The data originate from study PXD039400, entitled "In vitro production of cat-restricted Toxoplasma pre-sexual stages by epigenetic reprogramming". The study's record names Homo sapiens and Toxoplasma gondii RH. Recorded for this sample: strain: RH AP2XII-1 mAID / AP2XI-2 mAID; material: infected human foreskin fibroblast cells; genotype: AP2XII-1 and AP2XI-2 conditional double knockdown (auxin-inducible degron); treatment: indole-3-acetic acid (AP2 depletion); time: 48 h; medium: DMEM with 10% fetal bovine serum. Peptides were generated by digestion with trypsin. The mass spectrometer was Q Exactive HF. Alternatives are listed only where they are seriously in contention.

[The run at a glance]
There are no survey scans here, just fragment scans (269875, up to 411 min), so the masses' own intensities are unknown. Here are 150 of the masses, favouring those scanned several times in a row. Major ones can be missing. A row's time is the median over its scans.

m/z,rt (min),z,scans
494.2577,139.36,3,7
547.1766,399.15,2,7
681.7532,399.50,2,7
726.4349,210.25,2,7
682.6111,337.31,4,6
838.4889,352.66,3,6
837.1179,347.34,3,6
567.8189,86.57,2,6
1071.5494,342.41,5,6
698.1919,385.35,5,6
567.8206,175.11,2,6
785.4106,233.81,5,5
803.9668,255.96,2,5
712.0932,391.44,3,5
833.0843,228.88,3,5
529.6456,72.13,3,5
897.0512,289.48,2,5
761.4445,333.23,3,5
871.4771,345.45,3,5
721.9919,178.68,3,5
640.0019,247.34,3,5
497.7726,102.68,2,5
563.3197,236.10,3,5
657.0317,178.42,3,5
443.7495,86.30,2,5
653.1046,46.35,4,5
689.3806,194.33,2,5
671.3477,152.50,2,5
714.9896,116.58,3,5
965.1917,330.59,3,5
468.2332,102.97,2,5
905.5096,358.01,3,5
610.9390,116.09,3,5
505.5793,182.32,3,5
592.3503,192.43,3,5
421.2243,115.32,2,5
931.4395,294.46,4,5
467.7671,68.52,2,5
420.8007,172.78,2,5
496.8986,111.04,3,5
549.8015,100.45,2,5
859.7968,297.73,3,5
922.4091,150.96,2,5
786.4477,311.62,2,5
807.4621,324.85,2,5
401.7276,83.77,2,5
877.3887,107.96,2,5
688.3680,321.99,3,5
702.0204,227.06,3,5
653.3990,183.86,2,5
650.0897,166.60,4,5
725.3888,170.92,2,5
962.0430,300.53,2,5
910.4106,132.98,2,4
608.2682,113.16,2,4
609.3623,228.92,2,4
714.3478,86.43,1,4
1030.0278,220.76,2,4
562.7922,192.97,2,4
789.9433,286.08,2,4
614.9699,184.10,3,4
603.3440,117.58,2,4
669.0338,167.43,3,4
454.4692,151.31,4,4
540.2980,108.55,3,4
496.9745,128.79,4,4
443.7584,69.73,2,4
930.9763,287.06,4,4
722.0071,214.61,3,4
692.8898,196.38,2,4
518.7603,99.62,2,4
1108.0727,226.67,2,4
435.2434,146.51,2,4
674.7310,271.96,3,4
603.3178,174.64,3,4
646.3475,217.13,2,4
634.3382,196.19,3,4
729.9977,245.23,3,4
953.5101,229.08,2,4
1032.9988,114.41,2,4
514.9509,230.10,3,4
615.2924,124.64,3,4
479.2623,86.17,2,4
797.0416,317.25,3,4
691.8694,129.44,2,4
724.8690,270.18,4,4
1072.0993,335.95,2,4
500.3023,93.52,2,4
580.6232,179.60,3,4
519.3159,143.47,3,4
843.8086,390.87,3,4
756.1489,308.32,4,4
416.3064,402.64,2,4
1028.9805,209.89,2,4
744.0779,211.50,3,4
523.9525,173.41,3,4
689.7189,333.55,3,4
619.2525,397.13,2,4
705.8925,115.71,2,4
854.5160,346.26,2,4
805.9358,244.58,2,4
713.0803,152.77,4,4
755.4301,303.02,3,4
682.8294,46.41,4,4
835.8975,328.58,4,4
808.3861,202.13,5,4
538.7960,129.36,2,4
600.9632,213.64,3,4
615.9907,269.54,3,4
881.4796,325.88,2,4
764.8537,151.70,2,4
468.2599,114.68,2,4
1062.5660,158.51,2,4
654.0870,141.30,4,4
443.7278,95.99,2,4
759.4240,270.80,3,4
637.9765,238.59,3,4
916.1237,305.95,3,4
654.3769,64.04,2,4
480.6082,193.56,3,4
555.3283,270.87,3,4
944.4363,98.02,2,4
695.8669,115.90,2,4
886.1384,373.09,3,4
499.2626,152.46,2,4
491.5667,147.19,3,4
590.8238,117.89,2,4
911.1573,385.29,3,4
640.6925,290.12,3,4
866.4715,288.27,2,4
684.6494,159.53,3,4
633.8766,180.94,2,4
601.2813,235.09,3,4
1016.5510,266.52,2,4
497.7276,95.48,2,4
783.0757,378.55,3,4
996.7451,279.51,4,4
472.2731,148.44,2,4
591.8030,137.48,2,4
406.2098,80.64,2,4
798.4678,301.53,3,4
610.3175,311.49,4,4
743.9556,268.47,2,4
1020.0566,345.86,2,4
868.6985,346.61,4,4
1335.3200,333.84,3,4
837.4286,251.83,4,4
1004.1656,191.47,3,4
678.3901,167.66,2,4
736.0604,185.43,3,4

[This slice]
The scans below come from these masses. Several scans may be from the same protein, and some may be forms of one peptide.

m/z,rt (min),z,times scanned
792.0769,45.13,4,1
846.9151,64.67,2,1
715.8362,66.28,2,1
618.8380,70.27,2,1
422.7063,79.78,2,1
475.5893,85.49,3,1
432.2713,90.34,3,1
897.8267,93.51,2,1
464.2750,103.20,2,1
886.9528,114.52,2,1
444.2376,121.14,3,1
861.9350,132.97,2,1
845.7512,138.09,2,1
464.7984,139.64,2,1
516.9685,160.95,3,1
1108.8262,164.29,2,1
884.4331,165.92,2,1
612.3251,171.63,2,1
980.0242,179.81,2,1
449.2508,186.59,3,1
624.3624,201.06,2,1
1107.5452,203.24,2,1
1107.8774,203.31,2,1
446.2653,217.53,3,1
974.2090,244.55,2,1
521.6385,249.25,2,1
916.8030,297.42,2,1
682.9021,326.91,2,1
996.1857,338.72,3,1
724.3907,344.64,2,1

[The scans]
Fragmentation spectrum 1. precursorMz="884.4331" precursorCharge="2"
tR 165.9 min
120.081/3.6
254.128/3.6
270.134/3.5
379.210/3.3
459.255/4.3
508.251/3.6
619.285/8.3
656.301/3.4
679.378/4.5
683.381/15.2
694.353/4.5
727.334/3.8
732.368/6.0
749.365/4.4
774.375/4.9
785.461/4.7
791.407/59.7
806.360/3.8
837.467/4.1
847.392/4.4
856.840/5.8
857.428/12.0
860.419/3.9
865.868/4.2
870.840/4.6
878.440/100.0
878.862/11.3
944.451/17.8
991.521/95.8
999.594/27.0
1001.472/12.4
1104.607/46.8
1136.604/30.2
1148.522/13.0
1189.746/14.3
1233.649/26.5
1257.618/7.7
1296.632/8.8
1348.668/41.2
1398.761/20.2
ID: SFGQDELLSPSVEFGR (prob. 0.99)
Source protein: Uncharacterized protein (TGRH88_039910, A0A7J6K0K5, Toxoplasma gondii)
Peak annotations:
120.081: immonium F
379.210: y3
508.251: y4
694.353: y6
774.375: y7-17
791.407: y7
878.440: y8
991.521: y9
1104.607: y10
1233.649: y11
1348.668: y12

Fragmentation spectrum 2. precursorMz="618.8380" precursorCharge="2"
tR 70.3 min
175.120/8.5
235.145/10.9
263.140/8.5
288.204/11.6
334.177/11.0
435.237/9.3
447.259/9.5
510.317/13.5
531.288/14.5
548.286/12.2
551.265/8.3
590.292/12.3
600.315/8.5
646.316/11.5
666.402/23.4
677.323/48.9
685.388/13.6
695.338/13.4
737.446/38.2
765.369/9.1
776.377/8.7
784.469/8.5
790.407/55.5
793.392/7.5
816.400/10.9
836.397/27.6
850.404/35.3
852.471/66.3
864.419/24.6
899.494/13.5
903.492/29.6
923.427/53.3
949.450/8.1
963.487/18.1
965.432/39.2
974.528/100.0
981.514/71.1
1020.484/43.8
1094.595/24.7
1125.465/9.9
ID: YVALLSSSGPSR (prob. 0.90)
Source protein: Uncharacterized protein (TGRH88_039910, A0A7J6K0K5, Toxoplasma gondii)
Peak annotations:
175.120: y1
235.145: a2
263.140: b2
334.177: b3
447.259: b4
590.292: y6
677.323: y7
790.407: y8
903.492: y9
974.528: y10

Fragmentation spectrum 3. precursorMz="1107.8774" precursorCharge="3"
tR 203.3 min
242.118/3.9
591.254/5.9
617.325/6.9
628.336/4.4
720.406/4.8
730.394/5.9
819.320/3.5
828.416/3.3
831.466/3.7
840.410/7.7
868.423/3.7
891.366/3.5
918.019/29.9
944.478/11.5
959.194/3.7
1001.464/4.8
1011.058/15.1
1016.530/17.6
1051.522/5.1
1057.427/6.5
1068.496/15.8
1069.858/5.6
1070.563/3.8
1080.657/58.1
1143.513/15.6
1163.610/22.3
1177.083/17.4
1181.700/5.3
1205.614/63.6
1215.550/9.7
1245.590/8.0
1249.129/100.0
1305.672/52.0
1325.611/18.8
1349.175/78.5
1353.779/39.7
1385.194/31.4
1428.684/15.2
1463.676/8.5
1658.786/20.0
ID: GFSGDSASLSGGC(cam)DADRPLDTATPGILVQNALR via the M+3 peak (prob. 0.90)
Source protein: Uncharacterized protein (TGRH88_039910, A0A7J6K0K5, Toxoplasma gondii)
Peak annotations:
831.466: y16-17^2
918.019: y17^2
1011.058: y19^2
1080.657: y10
1177.083: y22^2
1181.700: y11
1205.614: y23^2
1249.129: y24^2
1305.672: y25^2
1349.175: y26^2
1353.779: y13

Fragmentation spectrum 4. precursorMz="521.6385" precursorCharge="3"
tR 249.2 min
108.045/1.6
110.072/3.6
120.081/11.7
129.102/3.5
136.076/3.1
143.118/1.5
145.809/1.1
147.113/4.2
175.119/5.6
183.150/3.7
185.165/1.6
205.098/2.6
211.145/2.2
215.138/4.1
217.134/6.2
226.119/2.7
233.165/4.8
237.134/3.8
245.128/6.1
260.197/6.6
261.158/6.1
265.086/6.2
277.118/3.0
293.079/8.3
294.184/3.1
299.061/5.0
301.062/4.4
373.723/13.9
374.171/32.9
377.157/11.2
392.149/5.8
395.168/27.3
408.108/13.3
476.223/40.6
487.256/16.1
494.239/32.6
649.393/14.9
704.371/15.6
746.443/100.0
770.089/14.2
ID: EQHVPLLPFEILK (prob. 0.99)
Source protein: DNA-directed RNA polymerase subunit (BN1205_107750, B6KRB8, Toxoplasma gondii)
Peak annotations:
110.072: immonium H
120.081: immonium F
129.102: y1-18
147.113: y1
183.150: internal PL-28
211.145: internal PL
217.134: internal PF-28
237.134: internal HV
245.128: internal PF
260.197: y2
277.118: internal FE
373.723: y6^2
374.171: internal PFE
377.157: b3-18
395.168: b3
476.223: b4-18
487.256: internal LPFE
494.239: b4
649.393: y5
704.371: b6
746.443: y6

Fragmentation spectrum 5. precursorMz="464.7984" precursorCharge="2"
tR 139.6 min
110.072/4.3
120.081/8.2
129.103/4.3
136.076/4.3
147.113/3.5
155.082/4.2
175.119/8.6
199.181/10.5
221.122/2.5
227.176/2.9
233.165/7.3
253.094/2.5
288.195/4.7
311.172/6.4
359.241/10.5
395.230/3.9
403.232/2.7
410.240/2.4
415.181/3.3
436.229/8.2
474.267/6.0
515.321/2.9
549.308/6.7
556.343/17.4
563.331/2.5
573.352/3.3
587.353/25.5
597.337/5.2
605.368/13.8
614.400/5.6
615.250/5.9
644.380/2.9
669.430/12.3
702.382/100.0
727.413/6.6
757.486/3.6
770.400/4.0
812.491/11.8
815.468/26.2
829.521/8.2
ID: LLPPITFK (prob. 0.95)
Source protein: Uncharacterized protein (BN1205_024110, V4ZUQ6, Toxoplasma gondii)
Peak annotations:
120.081: immonium F
129.103: y1-18
147.113: y1
199.181: a2
227.176: b2
395.230: y3
587.353: y5-18
605.368: y5

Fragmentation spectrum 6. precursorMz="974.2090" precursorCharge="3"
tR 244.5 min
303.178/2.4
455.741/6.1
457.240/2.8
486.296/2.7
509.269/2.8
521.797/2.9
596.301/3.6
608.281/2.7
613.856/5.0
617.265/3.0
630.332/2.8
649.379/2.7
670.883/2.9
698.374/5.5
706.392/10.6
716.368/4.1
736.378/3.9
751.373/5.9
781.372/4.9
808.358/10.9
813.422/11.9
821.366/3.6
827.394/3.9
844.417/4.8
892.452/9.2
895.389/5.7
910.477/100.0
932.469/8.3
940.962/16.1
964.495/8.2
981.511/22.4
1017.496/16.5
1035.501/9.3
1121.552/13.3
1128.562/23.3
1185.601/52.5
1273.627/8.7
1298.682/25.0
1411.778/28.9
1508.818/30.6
ID: LLPPSQSAPLPPNVLVTPFTPHSGQGLR (prob. 0.40)
Source protein: Uncharacterized protein (BN1205_024110, V4ZUQ6, Toxoplasma gondii), if the peptide is right
Peak annotations:
736.378: y7-18
910.477: y17^2
1411.778: b14

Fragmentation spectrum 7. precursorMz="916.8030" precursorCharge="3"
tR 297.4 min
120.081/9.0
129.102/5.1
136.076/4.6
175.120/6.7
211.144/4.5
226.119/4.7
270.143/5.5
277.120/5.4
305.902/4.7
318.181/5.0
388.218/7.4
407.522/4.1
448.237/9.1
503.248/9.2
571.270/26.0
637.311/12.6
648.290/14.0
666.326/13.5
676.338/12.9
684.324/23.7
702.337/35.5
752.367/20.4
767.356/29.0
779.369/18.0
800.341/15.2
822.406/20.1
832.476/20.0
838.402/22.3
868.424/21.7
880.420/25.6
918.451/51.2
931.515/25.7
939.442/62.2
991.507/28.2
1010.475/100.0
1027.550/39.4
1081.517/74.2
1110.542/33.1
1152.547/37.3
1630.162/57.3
ID: DEKETVPSSLADPLLAAATASTMLC(cam)R via the M+1 peak (prob. 0.90)
Source protein: Uncharacterized protein (TGRH88_039910, A0A7J6K0K5, Toxoplasma gondii)
Peak annotations:
175.120: y1
211.144: internal PL
448.237: y3
684.324: b6-18
702.337: b6
767.356: y6
822.406: y16-18^2
838.402: y7
939.442: y8
1010.475: y9
1081.517: y10
1152.547: y11

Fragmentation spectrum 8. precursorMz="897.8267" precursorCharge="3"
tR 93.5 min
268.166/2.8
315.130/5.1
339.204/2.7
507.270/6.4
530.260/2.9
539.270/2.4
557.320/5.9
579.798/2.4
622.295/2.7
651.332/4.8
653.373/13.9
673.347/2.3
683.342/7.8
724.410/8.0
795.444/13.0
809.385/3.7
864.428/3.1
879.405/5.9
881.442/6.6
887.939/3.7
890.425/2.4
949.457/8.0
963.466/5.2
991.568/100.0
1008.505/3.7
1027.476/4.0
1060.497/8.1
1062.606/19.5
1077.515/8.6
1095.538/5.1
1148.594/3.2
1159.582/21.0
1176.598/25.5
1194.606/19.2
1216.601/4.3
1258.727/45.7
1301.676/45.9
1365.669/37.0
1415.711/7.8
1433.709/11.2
ID: QVEVVHTNTSVPAAPVAPVAAPAAAAPR (prob. 0.90)
Source protein: CHCH domain-containing protein (BN1205_034270, B9PSH4, Toxoplasma gondii)
Peak annotations:
268.166: internal VPA
339.204: internal VPAA
539.270: b10-18^2
653.373: y7
673.347: b13-17^2
724.410: y8
795.444: y9
991.568: y11
1008.505: b9
1062.606: y12
1095.538: b10
1176.598: b11-18
1194.606: b11
1258.727: y14

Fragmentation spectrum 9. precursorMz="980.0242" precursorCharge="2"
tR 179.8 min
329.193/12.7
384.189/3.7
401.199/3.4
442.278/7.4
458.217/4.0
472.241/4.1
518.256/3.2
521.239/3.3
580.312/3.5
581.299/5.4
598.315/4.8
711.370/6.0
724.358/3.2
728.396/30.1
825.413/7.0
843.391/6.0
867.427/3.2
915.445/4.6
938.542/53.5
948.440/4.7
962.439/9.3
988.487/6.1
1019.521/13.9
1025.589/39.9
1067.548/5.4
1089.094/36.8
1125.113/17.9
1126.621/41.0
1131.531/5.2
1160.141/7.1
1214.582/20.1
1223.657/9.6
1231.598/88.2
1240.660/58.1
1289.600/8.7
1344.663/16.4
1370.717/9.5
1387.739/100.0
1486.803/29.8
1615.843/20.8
ID: ASALEVFNTSPSAQILPGR via the M+1 peak (prob. 0.99)
Source protein: Uncharacterized protein (TGRH88_039910, A0A7J6K0K5, Toxoplasma gondii)
Peak annotations:
329.193: y3
384.189: internal PSAQ
442.278: y4
472.241: b5
938.542: y9
1126.621: y11
1240.660: y12
1370.717: y13-17
1387.739: y13
1486.803: y14
1615.843: y15

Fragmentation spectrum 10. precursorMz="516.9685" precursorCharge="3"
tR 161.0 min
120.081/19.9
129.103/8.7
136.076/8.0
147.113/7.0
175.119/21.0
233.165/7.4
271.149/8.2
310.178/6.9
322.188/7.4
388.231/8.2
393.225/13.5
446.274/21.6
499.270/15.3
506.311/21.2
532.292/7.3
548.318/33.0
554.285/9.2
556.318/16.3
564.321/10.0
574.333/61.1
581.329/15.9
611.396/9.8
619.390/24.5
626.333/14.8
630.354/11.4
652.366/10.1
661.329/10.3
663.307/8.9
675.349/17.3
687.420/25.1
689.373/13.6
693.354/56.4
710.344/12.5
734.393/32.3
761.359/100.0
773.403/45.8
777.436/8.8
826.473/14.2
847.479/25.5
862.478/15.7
ID: LHAALLNELQTVAR (prob. 0.99)
Source protein: Uncharacterized protein (TGRH88_039910, A0A7J6K0K5, Toxoplasma gondii)
Peak annotations:
175.119: y1
322.188: b3
393.225: b4
446.274: y4
506.311: b5
556.318: y5-18
574.333: y5
619.390: b6
652.366: b12^2
687.420: y6
862.478: b8

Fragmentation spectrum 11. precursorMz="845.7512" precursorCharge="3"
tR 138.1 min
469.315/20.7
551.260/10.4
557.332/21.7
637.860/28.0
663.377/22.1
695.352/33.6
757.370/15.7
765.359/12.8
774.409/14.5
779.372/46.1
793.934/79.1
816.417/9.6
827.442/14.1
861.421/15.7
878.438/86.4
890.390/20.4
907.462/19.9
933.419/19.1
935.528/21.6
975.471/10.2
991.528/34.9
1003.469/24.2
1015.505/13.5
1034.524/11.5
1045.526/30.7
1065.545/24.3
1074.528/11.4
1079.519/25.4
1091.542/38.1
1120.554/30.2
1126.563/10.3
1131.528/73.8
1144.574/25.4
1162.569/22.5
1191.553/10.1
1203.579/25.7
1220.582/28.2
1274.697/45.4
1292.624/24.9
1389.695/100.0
ID: WGVVVVGAC(cam)SEPGGVGDAHEGPLGAR via the M+2 peak (prob. 0.60)
Source protein: Uncharacterized protein (TGRH88_039910, A0A7J6K0K5, Toxoplasma gondii), if the peptide is right
Peak annotations:
695.352: y15^2
907.462: y9
1015.505: b10
1079.519: y11
1292.624: y14
1389.695: y15

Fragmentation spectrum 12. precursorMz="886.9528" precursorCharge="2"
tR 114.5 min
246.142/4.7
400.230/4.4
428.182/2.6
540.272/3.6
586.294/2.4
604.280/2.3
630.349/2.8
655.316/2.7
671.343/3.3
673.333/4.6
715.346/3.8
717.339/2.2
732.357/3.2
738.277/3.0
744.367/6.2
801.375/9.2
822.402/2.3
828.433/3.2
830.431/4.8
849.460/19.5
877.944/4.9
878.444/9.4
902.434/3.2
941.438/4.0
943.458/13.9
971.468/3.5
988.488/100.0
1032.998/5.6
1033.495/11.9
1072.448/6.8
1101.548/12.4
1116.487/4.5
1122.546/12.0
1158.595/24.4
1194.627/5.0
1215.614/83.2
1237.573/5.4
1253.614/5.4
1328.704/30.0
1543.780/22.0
ID: QTSQLGGLPFASGEGPAR (prob. 0.99)
Source protein: Uncharacterized protein (TGRH88_039910, A0A7J6K0K5, Toxoplasma gondii)
Peak annotations:
400.230: y4
428.182: b4-17
540.272: b5-18
586.294: y6
655.316: b7-17
673.333: y7
744.367: y8
877.944: prec-18^2
878.444: prec-17^2
971.468: y10-17
988.488: y10
1158.595: y12
1215.614: y13
1328.704: y14
1543.780: y16

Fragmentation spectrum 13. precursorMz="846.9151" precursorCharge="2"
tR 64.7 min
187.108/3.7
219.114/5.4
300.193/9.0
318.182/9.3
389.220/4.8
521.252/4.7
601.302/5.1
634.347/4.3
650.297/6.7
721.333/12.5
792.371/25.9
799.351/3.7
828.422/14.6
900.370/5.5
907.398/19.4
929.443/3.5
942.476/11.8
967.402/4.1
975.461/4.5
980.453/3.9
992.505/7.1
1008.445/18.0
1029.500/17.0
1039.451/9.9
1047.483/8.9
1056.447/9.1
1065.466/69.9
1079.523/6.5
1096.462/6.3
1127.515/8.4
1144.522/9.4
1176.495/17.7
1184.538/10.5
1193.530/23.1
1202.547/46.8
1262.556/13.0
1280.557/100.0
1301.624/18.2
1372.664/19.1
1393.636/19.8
ID: SVLLSQGTDAAEVC(cam)SR (prob. 0.99)
Source protein: Uncharacterized protein (TGRH88_039910, A0A7J6K0K5, Toxoplasma gondii)
Peak annotations:
187.108: b2
300.193: b3
521.252: y4
650.297: y5
721.333: y6
792.371: y7
907.398: y8
1008.445: y9
1065.466: y10
1176.495: y11-17
1193.530: y11
1262.556: y12-18
1280.557: y12
1393.636: y13

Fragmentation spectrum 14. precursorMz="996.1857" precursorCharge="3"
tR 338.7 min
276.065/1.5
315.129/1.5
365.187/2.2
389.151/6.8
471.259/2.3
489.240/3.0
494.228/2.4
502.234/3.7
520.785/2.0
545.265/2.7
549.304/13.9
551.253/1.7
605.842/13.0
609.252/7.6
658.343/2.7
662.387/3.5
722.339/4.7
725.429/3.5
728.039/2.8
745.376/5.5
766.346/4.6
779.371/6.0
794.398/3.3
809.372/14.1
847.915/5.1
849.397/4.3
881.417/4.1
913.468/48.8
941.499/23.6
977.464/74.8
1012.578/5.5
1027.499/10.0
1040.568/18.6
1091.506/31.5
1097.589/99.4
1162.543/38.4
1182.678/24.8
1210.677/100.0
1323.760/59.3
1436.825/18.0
ID: LGRPTLSSEVGIIIC(cam)DIANPASLDEM(ox)AK (prob. 0.99)
Source protein: Saccharopine dehydrogenase-like oxidoreductase (SCCPDH, Q8NBX0, Homo sapiens)
Peak annotations:
276.065: internal C(cam)D
365.187: y3
389.151: internal IC(cam)D
471.259: b9^2
489.240: y9^2
494.228: y4
502.234: internal IIC(cam)D
520.785: b10^2
549.304: b11^2
605.842: b12^2
609.252: y5
658.343: y6-64
662.387: b13^2
722.339: y6
725.429: b7
745.376: y7-64
809.372: y7
913.468: y9-64
941.499: b9
977.464: y9
1012.578: a10
1027.499: y10-64
1040.568: b10
1091.506: y10
1097.589: b11
1162.543: y11
1182.678: a12
1210.677: b12
1323.760: b13
1436.825: b14

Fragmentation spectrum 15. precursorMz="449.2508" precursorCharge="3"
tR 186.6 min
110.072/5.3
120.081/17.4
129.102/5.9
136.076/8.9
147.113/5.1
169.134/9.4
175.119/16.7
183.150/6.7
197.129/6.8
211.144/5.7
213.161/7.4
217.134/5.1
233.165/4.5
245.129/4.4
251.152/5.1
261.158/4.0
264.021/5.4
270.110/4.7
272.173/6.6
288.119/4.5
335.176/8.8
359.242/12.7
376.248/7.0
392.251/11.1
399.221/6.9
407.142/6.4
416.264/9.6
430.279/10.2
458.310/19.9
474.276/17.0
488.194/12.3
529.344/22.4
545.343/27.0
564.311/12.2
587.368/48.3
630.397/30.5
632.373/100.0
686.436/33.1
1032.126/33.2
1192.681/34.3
ID: AEASEILSSVLAR (prob. 0.95)
Source protein: Uncharacterized protein (TGRH88_039910, A0A7J6K0K5, Toxoplasma gondii)
Peak annotations:
175.119: y1
270.110: internal EAS-18
288.119: internal EAS
359.242: y3
458.310: y4
488.194: b5
545.343: y5
632.373: y6

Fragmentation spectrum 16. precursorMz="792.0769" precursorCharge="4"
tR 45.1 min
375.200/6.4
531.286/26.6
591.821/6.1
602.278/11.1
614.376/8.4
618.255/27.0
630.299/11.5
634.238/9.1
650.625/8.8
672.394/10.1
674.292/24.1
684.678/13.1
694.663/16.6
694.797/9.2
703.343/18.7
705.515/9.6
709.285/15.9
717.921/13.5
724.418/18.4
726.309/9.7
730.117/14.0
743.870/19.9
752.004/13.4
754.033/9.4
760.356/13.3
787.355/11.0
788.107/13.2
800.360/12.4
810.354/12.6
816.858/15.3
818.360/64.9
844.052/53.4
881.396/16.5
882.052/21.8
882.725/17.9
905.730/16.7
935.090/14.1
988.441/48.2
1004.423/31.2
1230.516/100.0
ID: DEKEEESGEGDEGETAKDPEGEDGDGVEAR (prob. 0.60)
Source protein: Uncharacterized protein (TGRH88_039910, A0A7J6K0K5, Toxoplasma gondii), if the peptide is right
Peak annotations:
375.200: y3
531.286: y5
818.360: y8
1004.423: y10
1230.516: y12

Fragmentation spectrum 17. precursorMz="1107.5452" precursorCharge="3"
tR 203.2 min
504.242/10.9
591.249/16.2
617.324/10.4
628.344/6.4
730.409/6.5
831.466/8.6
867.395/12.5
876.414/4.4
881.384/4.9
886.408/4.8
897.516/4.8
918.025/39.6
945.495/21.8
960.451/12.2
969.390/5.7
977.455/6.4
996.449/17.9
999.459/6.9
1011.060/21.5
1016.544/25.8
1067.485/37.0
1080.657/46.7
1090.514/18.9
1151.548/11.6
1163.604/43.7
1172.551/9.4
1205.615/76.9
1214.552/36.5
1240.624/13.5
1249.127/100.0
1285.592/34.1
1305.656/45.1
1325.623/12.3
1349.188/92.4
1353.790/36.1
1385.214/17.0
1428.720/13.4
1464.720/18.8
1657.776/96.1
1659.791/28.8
ID: GFSGDSASLSGGC(cam)DADRPLDTATPGILVQNALR via the M+2 peak (prob. 0.90)
Source protein: Uncharacterized protein (TGRH88_039910, A0A7J6K0K5, Toxoplasma gondii)
Peak annotations:
831.466: y16-17^2
918.025: y17^2
1011.060: y19^2
1080.657: y10
1205.615: y23^2
1240.624: y24-17^2
1249.127: y24^2
1305.656: y25^2
1349.188: y26^2
1353.790: y13

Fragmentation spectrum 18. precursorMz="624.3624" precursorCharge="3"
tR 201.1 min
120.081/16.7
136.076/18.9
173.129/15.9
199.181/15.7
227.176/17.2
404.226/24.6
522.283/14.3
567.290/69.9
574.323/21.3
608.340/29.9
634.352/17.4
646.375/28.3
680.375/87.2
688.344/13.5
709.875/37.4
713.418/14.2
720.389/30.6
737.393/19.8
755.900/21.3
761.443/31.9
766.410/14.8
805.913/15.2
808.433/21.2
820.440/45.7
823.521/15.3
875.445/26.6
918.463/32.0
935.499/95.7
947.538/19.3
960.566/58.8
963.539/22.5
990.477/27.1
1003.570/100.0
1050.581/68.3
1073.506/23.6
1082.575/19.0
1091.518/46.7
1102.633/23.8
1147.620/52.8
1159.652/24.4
ID: LLLIGDSGVGK(cam)SC(cam)LLLR (prob. 0.40)
Source protein: Ras-related protein Rab-1A (RAB1A, P62820, Homo sapiens) (or a close relative), if the peptide is right
Peak annotations:
199.181: a2
227.176: b2
709.875: y13^2
761.443: y6
766.410: y14^2
1003.570: y8
1102.633: y9
1159.652: y10

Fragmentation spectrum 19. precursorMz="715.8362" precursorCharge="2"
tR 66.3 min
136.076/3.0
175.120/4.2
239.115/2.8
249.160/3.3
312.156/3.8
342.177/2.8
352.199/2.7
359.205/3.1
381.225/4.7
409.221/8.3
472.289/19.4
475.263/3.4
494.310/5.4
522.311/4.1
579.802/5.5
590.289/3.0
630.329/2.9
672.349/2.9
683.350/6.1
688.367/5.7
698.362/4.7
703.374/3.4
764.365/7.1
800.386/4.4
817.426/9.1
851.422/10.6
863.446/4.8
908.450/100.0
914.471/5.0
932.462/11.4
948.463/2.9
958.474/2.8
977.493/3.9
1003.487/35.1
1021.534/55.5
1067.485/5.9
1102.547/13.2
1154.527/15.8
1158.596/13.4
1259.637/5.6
ID: LYSC(cam)DC(cam)TSLAIK (prob. 0.60)
Source protein: Microneme-like protein (TGVEG_286740, A0A125YY55, Toxoplasma gondii), if the peptide is right
Peak annotations:
136.076: immonium Y
249.160: a2
1067.485: y9
1154.527: y10
Probable second peptide in the scan: GITHIGYTDLPSR [z=2] - y1 175.120, y3 359.205, b4 409.221, y4 472.289, y6 688.367, y7 851.422, y8 908.450, y9 1021.534, y10 1158.596, y11 1259.637

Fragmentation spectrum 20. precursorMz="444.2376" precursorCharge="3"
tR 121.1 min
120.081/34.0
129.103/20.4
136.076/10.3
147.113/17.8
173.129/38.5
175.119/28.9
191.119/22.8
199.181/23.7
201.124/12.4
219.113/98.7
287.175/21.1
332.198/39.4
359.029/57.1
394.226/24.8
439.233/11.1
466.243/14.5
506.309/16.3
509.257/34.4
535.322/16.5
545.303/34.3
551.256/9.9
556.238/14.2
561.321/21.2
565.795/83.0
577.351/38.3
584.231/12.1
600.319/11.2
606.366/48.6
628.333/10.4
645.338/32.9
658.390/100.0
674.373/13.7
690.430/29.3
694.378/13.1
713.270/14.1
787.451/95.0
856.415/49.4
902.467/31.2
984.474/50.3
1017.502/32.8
ID: SILDDLRNEAGK (prob. 0.90)
Source protein: DNA-directed RNA polymerase subunit (BN1205_107750, B6KRB8, Toxoplasma gondii)
Peak annotations:
129.103: y1-18
147.113: y1
173.129: a2
201.124: b2
394.226: y7^2
509.257: y9^2
565.795: y10^2
787.451: y7
902.467: y8
1017.502: y9

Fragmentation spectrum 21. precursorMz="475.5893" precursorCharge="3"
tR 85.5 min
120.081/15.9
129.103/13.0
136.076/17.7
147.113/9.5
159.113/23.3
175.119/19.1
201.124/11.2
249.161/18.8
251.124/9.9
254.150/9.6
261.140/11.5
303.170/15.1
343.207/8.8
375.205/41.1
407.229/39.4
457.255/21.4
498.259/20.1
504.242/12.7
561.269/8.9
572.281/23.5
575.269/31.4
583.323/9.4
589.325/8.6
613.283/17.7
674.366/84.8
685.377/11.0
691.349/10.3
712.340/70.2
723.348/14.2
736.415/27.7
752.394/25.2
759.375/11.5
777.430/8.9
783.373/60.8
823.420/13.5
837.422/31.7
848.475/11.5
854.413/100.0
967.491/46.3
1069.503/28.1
ID: SVASLLAAHAAEER (prob. 0.99)
Source protein: Uncharacterized protein (TGRH88_039910, A0A7J6K0K5, Toxoplasma gondii)
Peak annotations:
159.113: a2
175.119: y1
504.242: y4
575.269: y5
712.340: y6
783.373: y7
854.413: y8
967.491: y9

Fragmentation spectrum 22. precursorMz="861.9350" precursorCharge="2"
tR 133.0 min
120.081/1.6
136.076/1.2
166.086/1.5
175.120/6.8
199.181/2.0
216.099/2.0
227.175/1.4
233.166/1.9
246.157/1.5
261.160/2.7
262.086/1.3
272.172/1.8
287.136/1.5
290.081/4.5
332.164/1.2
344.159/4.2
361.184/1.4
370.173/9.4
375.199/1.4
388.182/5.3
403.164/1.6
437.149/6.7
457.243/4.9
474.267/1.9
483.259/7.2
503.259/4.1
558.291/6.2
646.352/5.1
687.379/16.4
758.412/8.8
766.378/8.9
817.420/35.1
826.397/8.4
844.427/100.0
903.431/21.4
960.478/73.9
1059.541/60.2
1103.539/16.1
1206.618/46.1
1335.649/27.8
ID: ILC(cam)EFVDSAAIQEAR via the M+1 peak (prob. 0.99)
Source protein: Uncharacterized protein (TGRH88_039910, A0A7J6K0K5, Toxoplasma gondii)
Peak annotations:
120.081: immonium F
175.120: y1
199.181: a2
227.175: b2
246.157: y2
262.086: internal C(cam)E-28
290.081: internal C(cam)E
375.199: y3
403.164: internal LC(cam)E
437.149: internal C(cam)EF
503.259: y4
687.379: y6
758.412: y7
960.478: y9
1059.541: y10
1206.618: y11
1335.649: y12

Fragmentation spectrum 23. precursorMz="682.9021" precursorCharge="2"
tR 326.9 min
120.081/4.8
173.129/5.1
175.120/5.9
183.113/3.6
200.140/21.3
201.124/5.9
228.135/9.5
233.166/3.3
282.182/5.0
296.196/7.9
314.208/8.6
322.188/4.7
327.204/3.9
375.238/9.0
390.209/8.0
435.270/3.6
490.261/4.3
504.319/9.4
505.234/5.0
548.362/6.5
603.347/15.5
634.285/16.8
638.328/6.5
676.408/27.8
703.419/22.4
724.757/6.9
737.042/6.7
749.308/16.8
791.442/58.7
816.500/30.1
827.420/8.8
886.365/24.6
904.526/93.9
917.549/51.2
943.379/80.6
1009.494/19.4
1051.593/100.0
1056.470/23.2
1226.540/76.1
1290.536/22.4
ID: LSLFIDQILFR (prob. 0.99)
Source protein: Uncharacterized protein (TGRH88_039910, A0A7J6K0K5, Toxoplasma gondii)
Peak annotations:
120.081: immonium F
173.129: a2
175.120: y1
183.113: b2-18
201.124: b2
296.196: b3-18
314.208: b3
322.188: y2
435.270: y3
548.362: y4
676.408: y5
791.442: y6
904.526: y7
1051.593: y8

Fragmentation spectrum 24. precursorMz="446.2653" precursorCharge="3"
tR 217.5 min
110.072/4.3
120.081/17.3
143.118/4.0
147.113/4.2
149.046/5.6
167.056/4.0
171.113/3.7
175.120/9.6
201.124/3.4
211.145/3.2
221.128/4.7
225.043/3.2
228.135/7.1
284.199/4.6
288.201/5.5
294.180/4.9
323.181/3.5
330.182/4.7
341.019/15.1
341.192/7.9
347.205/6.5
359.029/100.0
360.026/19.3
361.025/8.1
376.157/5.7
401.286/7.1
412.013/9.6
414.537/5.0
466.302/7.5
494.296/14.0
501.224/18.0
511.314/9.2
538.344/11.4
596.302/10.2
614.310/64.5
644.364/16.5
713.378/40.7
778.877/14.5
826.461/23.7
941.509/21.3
ID: LGLLNIVLC(cam)GHK (prob. 0.99)
Source protein: DNA-directed RNA polymerase subunit (BN1205_107750, B6KRB8, Toxoplasma gondii)
Peak annotations:
110.072: immonium H
143.118: a2
147.113: y1
171.113: b2
284.199: b3
323.181: y3-18
341.192: y3
494.296: b5-17
501.224: y4
614.310: y5
713.378: y6
826.461: y7

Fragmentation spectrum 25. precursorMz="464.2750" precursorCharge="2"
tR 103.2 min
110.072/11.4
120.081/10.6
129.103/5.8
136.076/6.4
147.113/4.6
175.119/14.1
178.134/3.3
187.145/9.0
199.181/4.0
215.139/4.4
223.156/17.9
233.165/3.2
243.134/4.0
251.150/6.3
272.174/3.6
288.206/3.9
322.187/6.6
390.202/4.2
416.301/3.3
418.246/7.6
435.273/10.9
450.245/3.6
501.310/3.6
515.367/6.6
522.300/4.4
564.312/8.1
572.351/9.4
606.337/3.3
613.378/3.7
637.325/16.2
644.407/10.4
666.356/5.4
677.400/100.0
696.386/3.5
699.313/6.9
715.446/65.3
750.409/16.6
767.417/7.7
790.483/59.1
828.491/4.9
ID: HILEFLR (prob. 0.99)
Source protein: DNA-directed RNA polymerase subunit (BN1205_107750, B6KRB8, Toxoplasma gondii)
Peak annotations:
110.072: immonium H
120.081: immonium F
175.119: y1
215.139: internal LE-28
223.156: a2
243.134: internal LE
251.150: b2
288.206: y2
390.202: internal LEF
418.246: y3-17
435.273: y3
564.312: y4
677.400: y5
790.483: y6

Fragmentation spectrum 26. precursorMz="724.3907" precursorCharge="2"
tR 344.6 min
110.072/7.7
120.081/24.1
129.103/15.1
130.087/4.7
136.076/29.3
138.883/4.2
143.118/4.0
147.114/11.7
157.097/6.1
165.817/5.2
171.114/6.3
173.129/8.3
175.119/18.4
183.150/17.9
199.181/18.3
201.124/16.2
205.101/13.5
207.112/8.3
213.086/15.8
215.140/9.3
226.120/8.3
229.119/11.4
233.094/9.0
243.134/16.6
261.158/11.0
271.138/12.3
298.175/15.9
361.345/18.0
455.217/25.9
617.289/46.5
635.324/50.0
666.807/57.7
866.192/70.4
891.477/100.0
ID: not identified

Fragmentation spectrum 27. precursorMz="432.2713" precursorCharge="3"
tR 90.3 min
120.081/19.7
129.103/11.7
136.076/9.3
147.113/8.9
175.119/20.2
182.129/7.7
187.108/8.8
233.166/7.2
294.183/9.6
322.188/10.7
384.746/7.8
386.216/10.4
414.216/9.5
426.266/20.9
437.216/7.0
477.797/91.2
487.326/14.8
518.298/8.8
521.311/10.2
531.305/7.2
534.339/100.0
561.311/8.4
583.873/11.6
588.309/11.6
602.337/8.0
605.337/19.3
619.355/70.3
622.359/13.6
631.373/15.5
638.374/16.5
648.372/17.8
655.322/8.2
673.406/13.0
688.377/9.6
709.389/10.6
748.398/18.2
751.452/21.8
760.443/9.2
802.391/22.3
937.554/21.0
ID: QVISVLLRPNR (prob. 0.99)
Source protein: DNA-directed RNA polymerase subunit (BN1205_107750, B6KRB8, Toxoplasma gondii)
Peak annotations:
175.119: y1
187.108: internal SV
384.746: y6^2
386.216: y3
426.266: prec-18^3
477.797: y8^2
534.339: y9^2
583.873: y10^2
638.374: y5-17
751.452: y6-17
937.554: y8-17

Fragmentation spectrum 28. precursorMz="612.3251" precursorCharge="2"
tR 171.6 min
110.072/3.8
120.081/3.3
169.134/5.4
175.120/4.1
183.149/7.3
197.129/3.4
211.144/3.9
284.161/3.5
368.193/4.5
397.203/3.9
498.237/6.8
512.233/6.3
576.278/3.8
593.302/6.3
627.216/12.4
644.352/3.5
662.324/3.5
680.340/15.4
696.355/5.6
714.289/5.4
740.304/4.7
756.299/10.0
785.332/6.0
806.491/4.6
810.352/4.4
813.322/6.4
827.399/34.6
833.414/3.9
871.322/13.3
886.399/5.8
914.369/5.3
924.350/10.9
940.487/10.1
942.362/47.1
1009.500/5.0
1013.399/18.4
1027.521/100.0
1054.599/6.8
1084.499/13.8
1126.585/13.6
ID: PVSLFSPFSSR (prob. 0.99)
Source protein: Uncharacterized protein (TGRH88_039910, A0A7J6K0K5, Toxoplasma gondii)
Peak annotations:
120.081: immonium F
169.134: a2
175.120: y1
197.129: b2
284.161: b3
576.278: y5-17
593.302: y5
662.324: y6-18
680.340: y6
827.399: y7
940.487: y8
1009.500: y9-18
1027.521: y9
1126.585: y10

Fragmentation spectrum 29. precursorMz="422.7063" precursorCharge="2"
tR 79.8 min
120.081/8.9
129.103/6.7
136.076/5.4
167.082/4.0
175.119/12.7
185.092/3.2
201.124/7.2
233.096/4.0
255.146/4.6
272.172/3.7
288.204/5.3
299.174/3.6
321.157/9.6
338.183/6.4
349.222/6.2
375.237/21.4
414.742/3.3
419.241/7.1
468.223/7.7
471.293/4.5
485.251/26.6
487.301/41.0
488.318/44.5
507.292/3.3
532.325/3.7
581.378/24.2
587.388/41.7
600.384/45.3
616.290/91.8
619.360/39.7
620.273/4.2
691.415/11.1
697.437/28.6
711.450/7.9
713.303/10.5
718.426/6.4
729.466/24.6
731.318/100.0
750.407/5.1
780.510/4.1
ID: LDEENPK (prob. 0.20); else IDNPEEK (prob. 0.10)
Source protein: AT-rich interactive domain-containing protein 4A (ARID4A, P29374, Homo sapiens), if the peptide is right
Peak annotations under the best match:
129.103: y1-18
201.124: a2
616.290: y5
713.303: y6-18
731.318: y6

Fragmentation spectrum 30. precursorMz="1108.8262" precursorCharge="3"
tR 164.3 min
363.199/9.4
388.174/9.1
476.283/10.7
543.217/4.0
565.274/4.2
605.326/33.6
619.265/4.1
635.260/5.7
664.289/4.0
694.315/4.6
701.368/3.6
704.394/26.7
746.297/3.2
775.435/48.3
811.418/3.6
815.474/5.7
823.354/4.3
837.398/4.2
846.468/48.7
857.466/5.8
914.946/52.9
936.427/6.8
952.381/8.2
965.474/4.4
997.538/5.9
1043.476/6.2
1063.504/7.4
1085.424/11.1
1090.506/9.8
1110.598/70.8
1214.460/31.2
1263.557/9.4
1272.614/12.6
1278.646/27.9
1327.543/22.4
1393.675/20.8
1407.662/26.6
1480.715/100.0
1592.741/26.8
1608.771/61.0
ID: unidentified

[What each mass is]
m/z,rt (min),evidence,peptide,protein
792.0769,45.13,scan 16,DEKEEESGEGDEGETAKDPEGEDGDGVEAR (uncertain),"Uncharacterized protein (A0A7J6K0K5), if the peptide is right"
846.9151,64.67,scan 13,SVLLSQGTDAAEVC(cam)SR,Uncharacterized protein (A0A7J6K0K5)
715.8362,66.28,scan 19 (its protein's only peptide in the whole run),LYSC(cam)DC(cam)TSLAIK (uncertain),"Microneme-like protein (A0A125YY55), if the peptide is right (rests on one peptide)"
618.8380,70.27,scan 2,YVALLSSSGPSR,Uncharacterized protein (A0A7J6K0K5)
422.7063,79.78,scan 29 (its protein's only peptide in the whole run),LDEENPK (only a guess),"ARID4A, if the peptide is right (rests on one peptide)"
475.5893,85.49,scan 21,SVASLLAAHAAEER,Uncharacterized protein (A0A7J6K0K5)
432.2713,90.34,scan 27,QVISVLLRPNR,DNA-directed RNA polymerase subunit (B6KRB8)
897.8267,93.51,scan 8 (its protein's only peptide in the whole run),QVEVVHTNTSVPAAPVAPVAAPAAAAPR,CHCH domain-containing protein (B9PSH4) (rests on one peptide)
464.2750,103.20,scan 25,HILEFLR,DNA-directed RNA polymerase subunit (B6KRB8)
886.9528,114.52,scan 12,QTSQLGGLPFASGEGPAR,Uncharacterized protein (A0A7J6K0K5)
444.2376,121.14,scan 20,SILDDLRNEAGK,DNA-directed RNA polymerase subunit (B6KRB8)
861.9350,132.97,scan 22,ILC(cam)EFVDSAAIQEAR via the M+1 peak,Uncharacterized protein (A0A7J6K0K5)
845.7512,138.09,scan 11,WGVVVVGAC(cam)SEPGGVGDAHEGPLGAR via the M+2 peak (uncertain),"Uncharacterized protein (A0A7J6K0K5), if the peptide is right"
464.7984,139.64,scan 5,LLPPITFK,Uncharacterized protein (V4ZUQ6)
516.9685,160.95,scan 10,LHAALLNELQTVAR,Uncharacterized protein (A0A7J6K0K5)
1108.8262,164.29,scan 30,no label,-
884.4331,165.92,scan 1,SFGQDELLSPSVEFGR,Uncharacterized protein (A0A7J6K0K5)
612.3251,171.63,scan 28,PVSLFSPFSSR,Uncharacterized protein (A0A7J6K0K5)
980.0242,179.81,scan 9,ASALEVFNTSPSAQILPGR via the M+1 peak,Uncharacterized protein (A0A7J6K0K5)
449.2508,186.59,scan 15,AEASEILSSVLAR,Uncharacterized protein (A0A7J6K0K5)
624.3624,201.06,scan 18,LLLIGDSGVGK(cam)SC(cam)LLLR (only a guess),"RAB1A (or a close relative), if the peptide is right"
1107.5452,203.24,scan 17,GFSGDSASLSGGC(cam)DADRPLDTATPGILVQNALR via the M+2 peak,Uncharacterized protein (A0A7J6K0K5)
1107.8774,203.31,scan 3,GFSGDSASLSGGC(cam)DADRPLDTATPGILVQNALR via the M+3 peak,Uncharacterized protein (A0A7J6K0K5)
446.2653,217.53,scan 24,LGLLNIVLC(cam)GHK,DNA-directed RNA polymerase subunit (B6KRB8)
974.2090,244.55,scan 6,LLPPSQSAPLPPNVLVTPFTPHSGQGLR (only a guess),"Uncharacterized protein (V4ZUQ6), if the peptide is right"
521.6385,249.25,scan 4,EQHVPLLPFEILK,DNA-directed RNA polymerase subunit (B6KRB8)
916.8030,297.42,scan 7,DEKETVPSSLADPLLAAATASTMLC(cam)R via the M+1 peak,Uncharacterized protein (A0A7J6K0K5)
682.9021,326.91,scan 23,LSLFIDQILFR,Uncharacterized protein (A0A7J6K0K5)
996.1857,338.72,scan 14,LGRPTLSSEVGIIIC(cam)DIANPASLDEM(ox)AK,SCCPDH
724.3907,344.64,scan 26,no label,-

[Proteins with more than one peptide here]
- Scans 1, 2, 3, 7, 9, 10, 12, 13, 15, 17, 21, 22, 23 and 28: 13 peptides of Uncharacterized protein (TGRH88_039910, A0A7J6K0K5, Toxoplasma gondii). These scans cover residues 153-171, 668-685, 1200-1211, 1333-1358, 1666-1680, 2128-2143, 2550-2562, 2839-2849, 3027-3037, 3557-3572, 3680-3693, 3804-3836 and 3855-3868 of its 4050 residues. Scans 11 and 16 may belong here too.
- Scans 4, 20, 24, 25 and 27: 5 peptides of DNA-directed RNA polymerase subunit (BN1205_107750, B6KRB8, Toxoplasma gondii). These scans cover residues 669-679, 829-840, 1159-1171, 1359-1365 and 1545-1556 of its 1746 residues.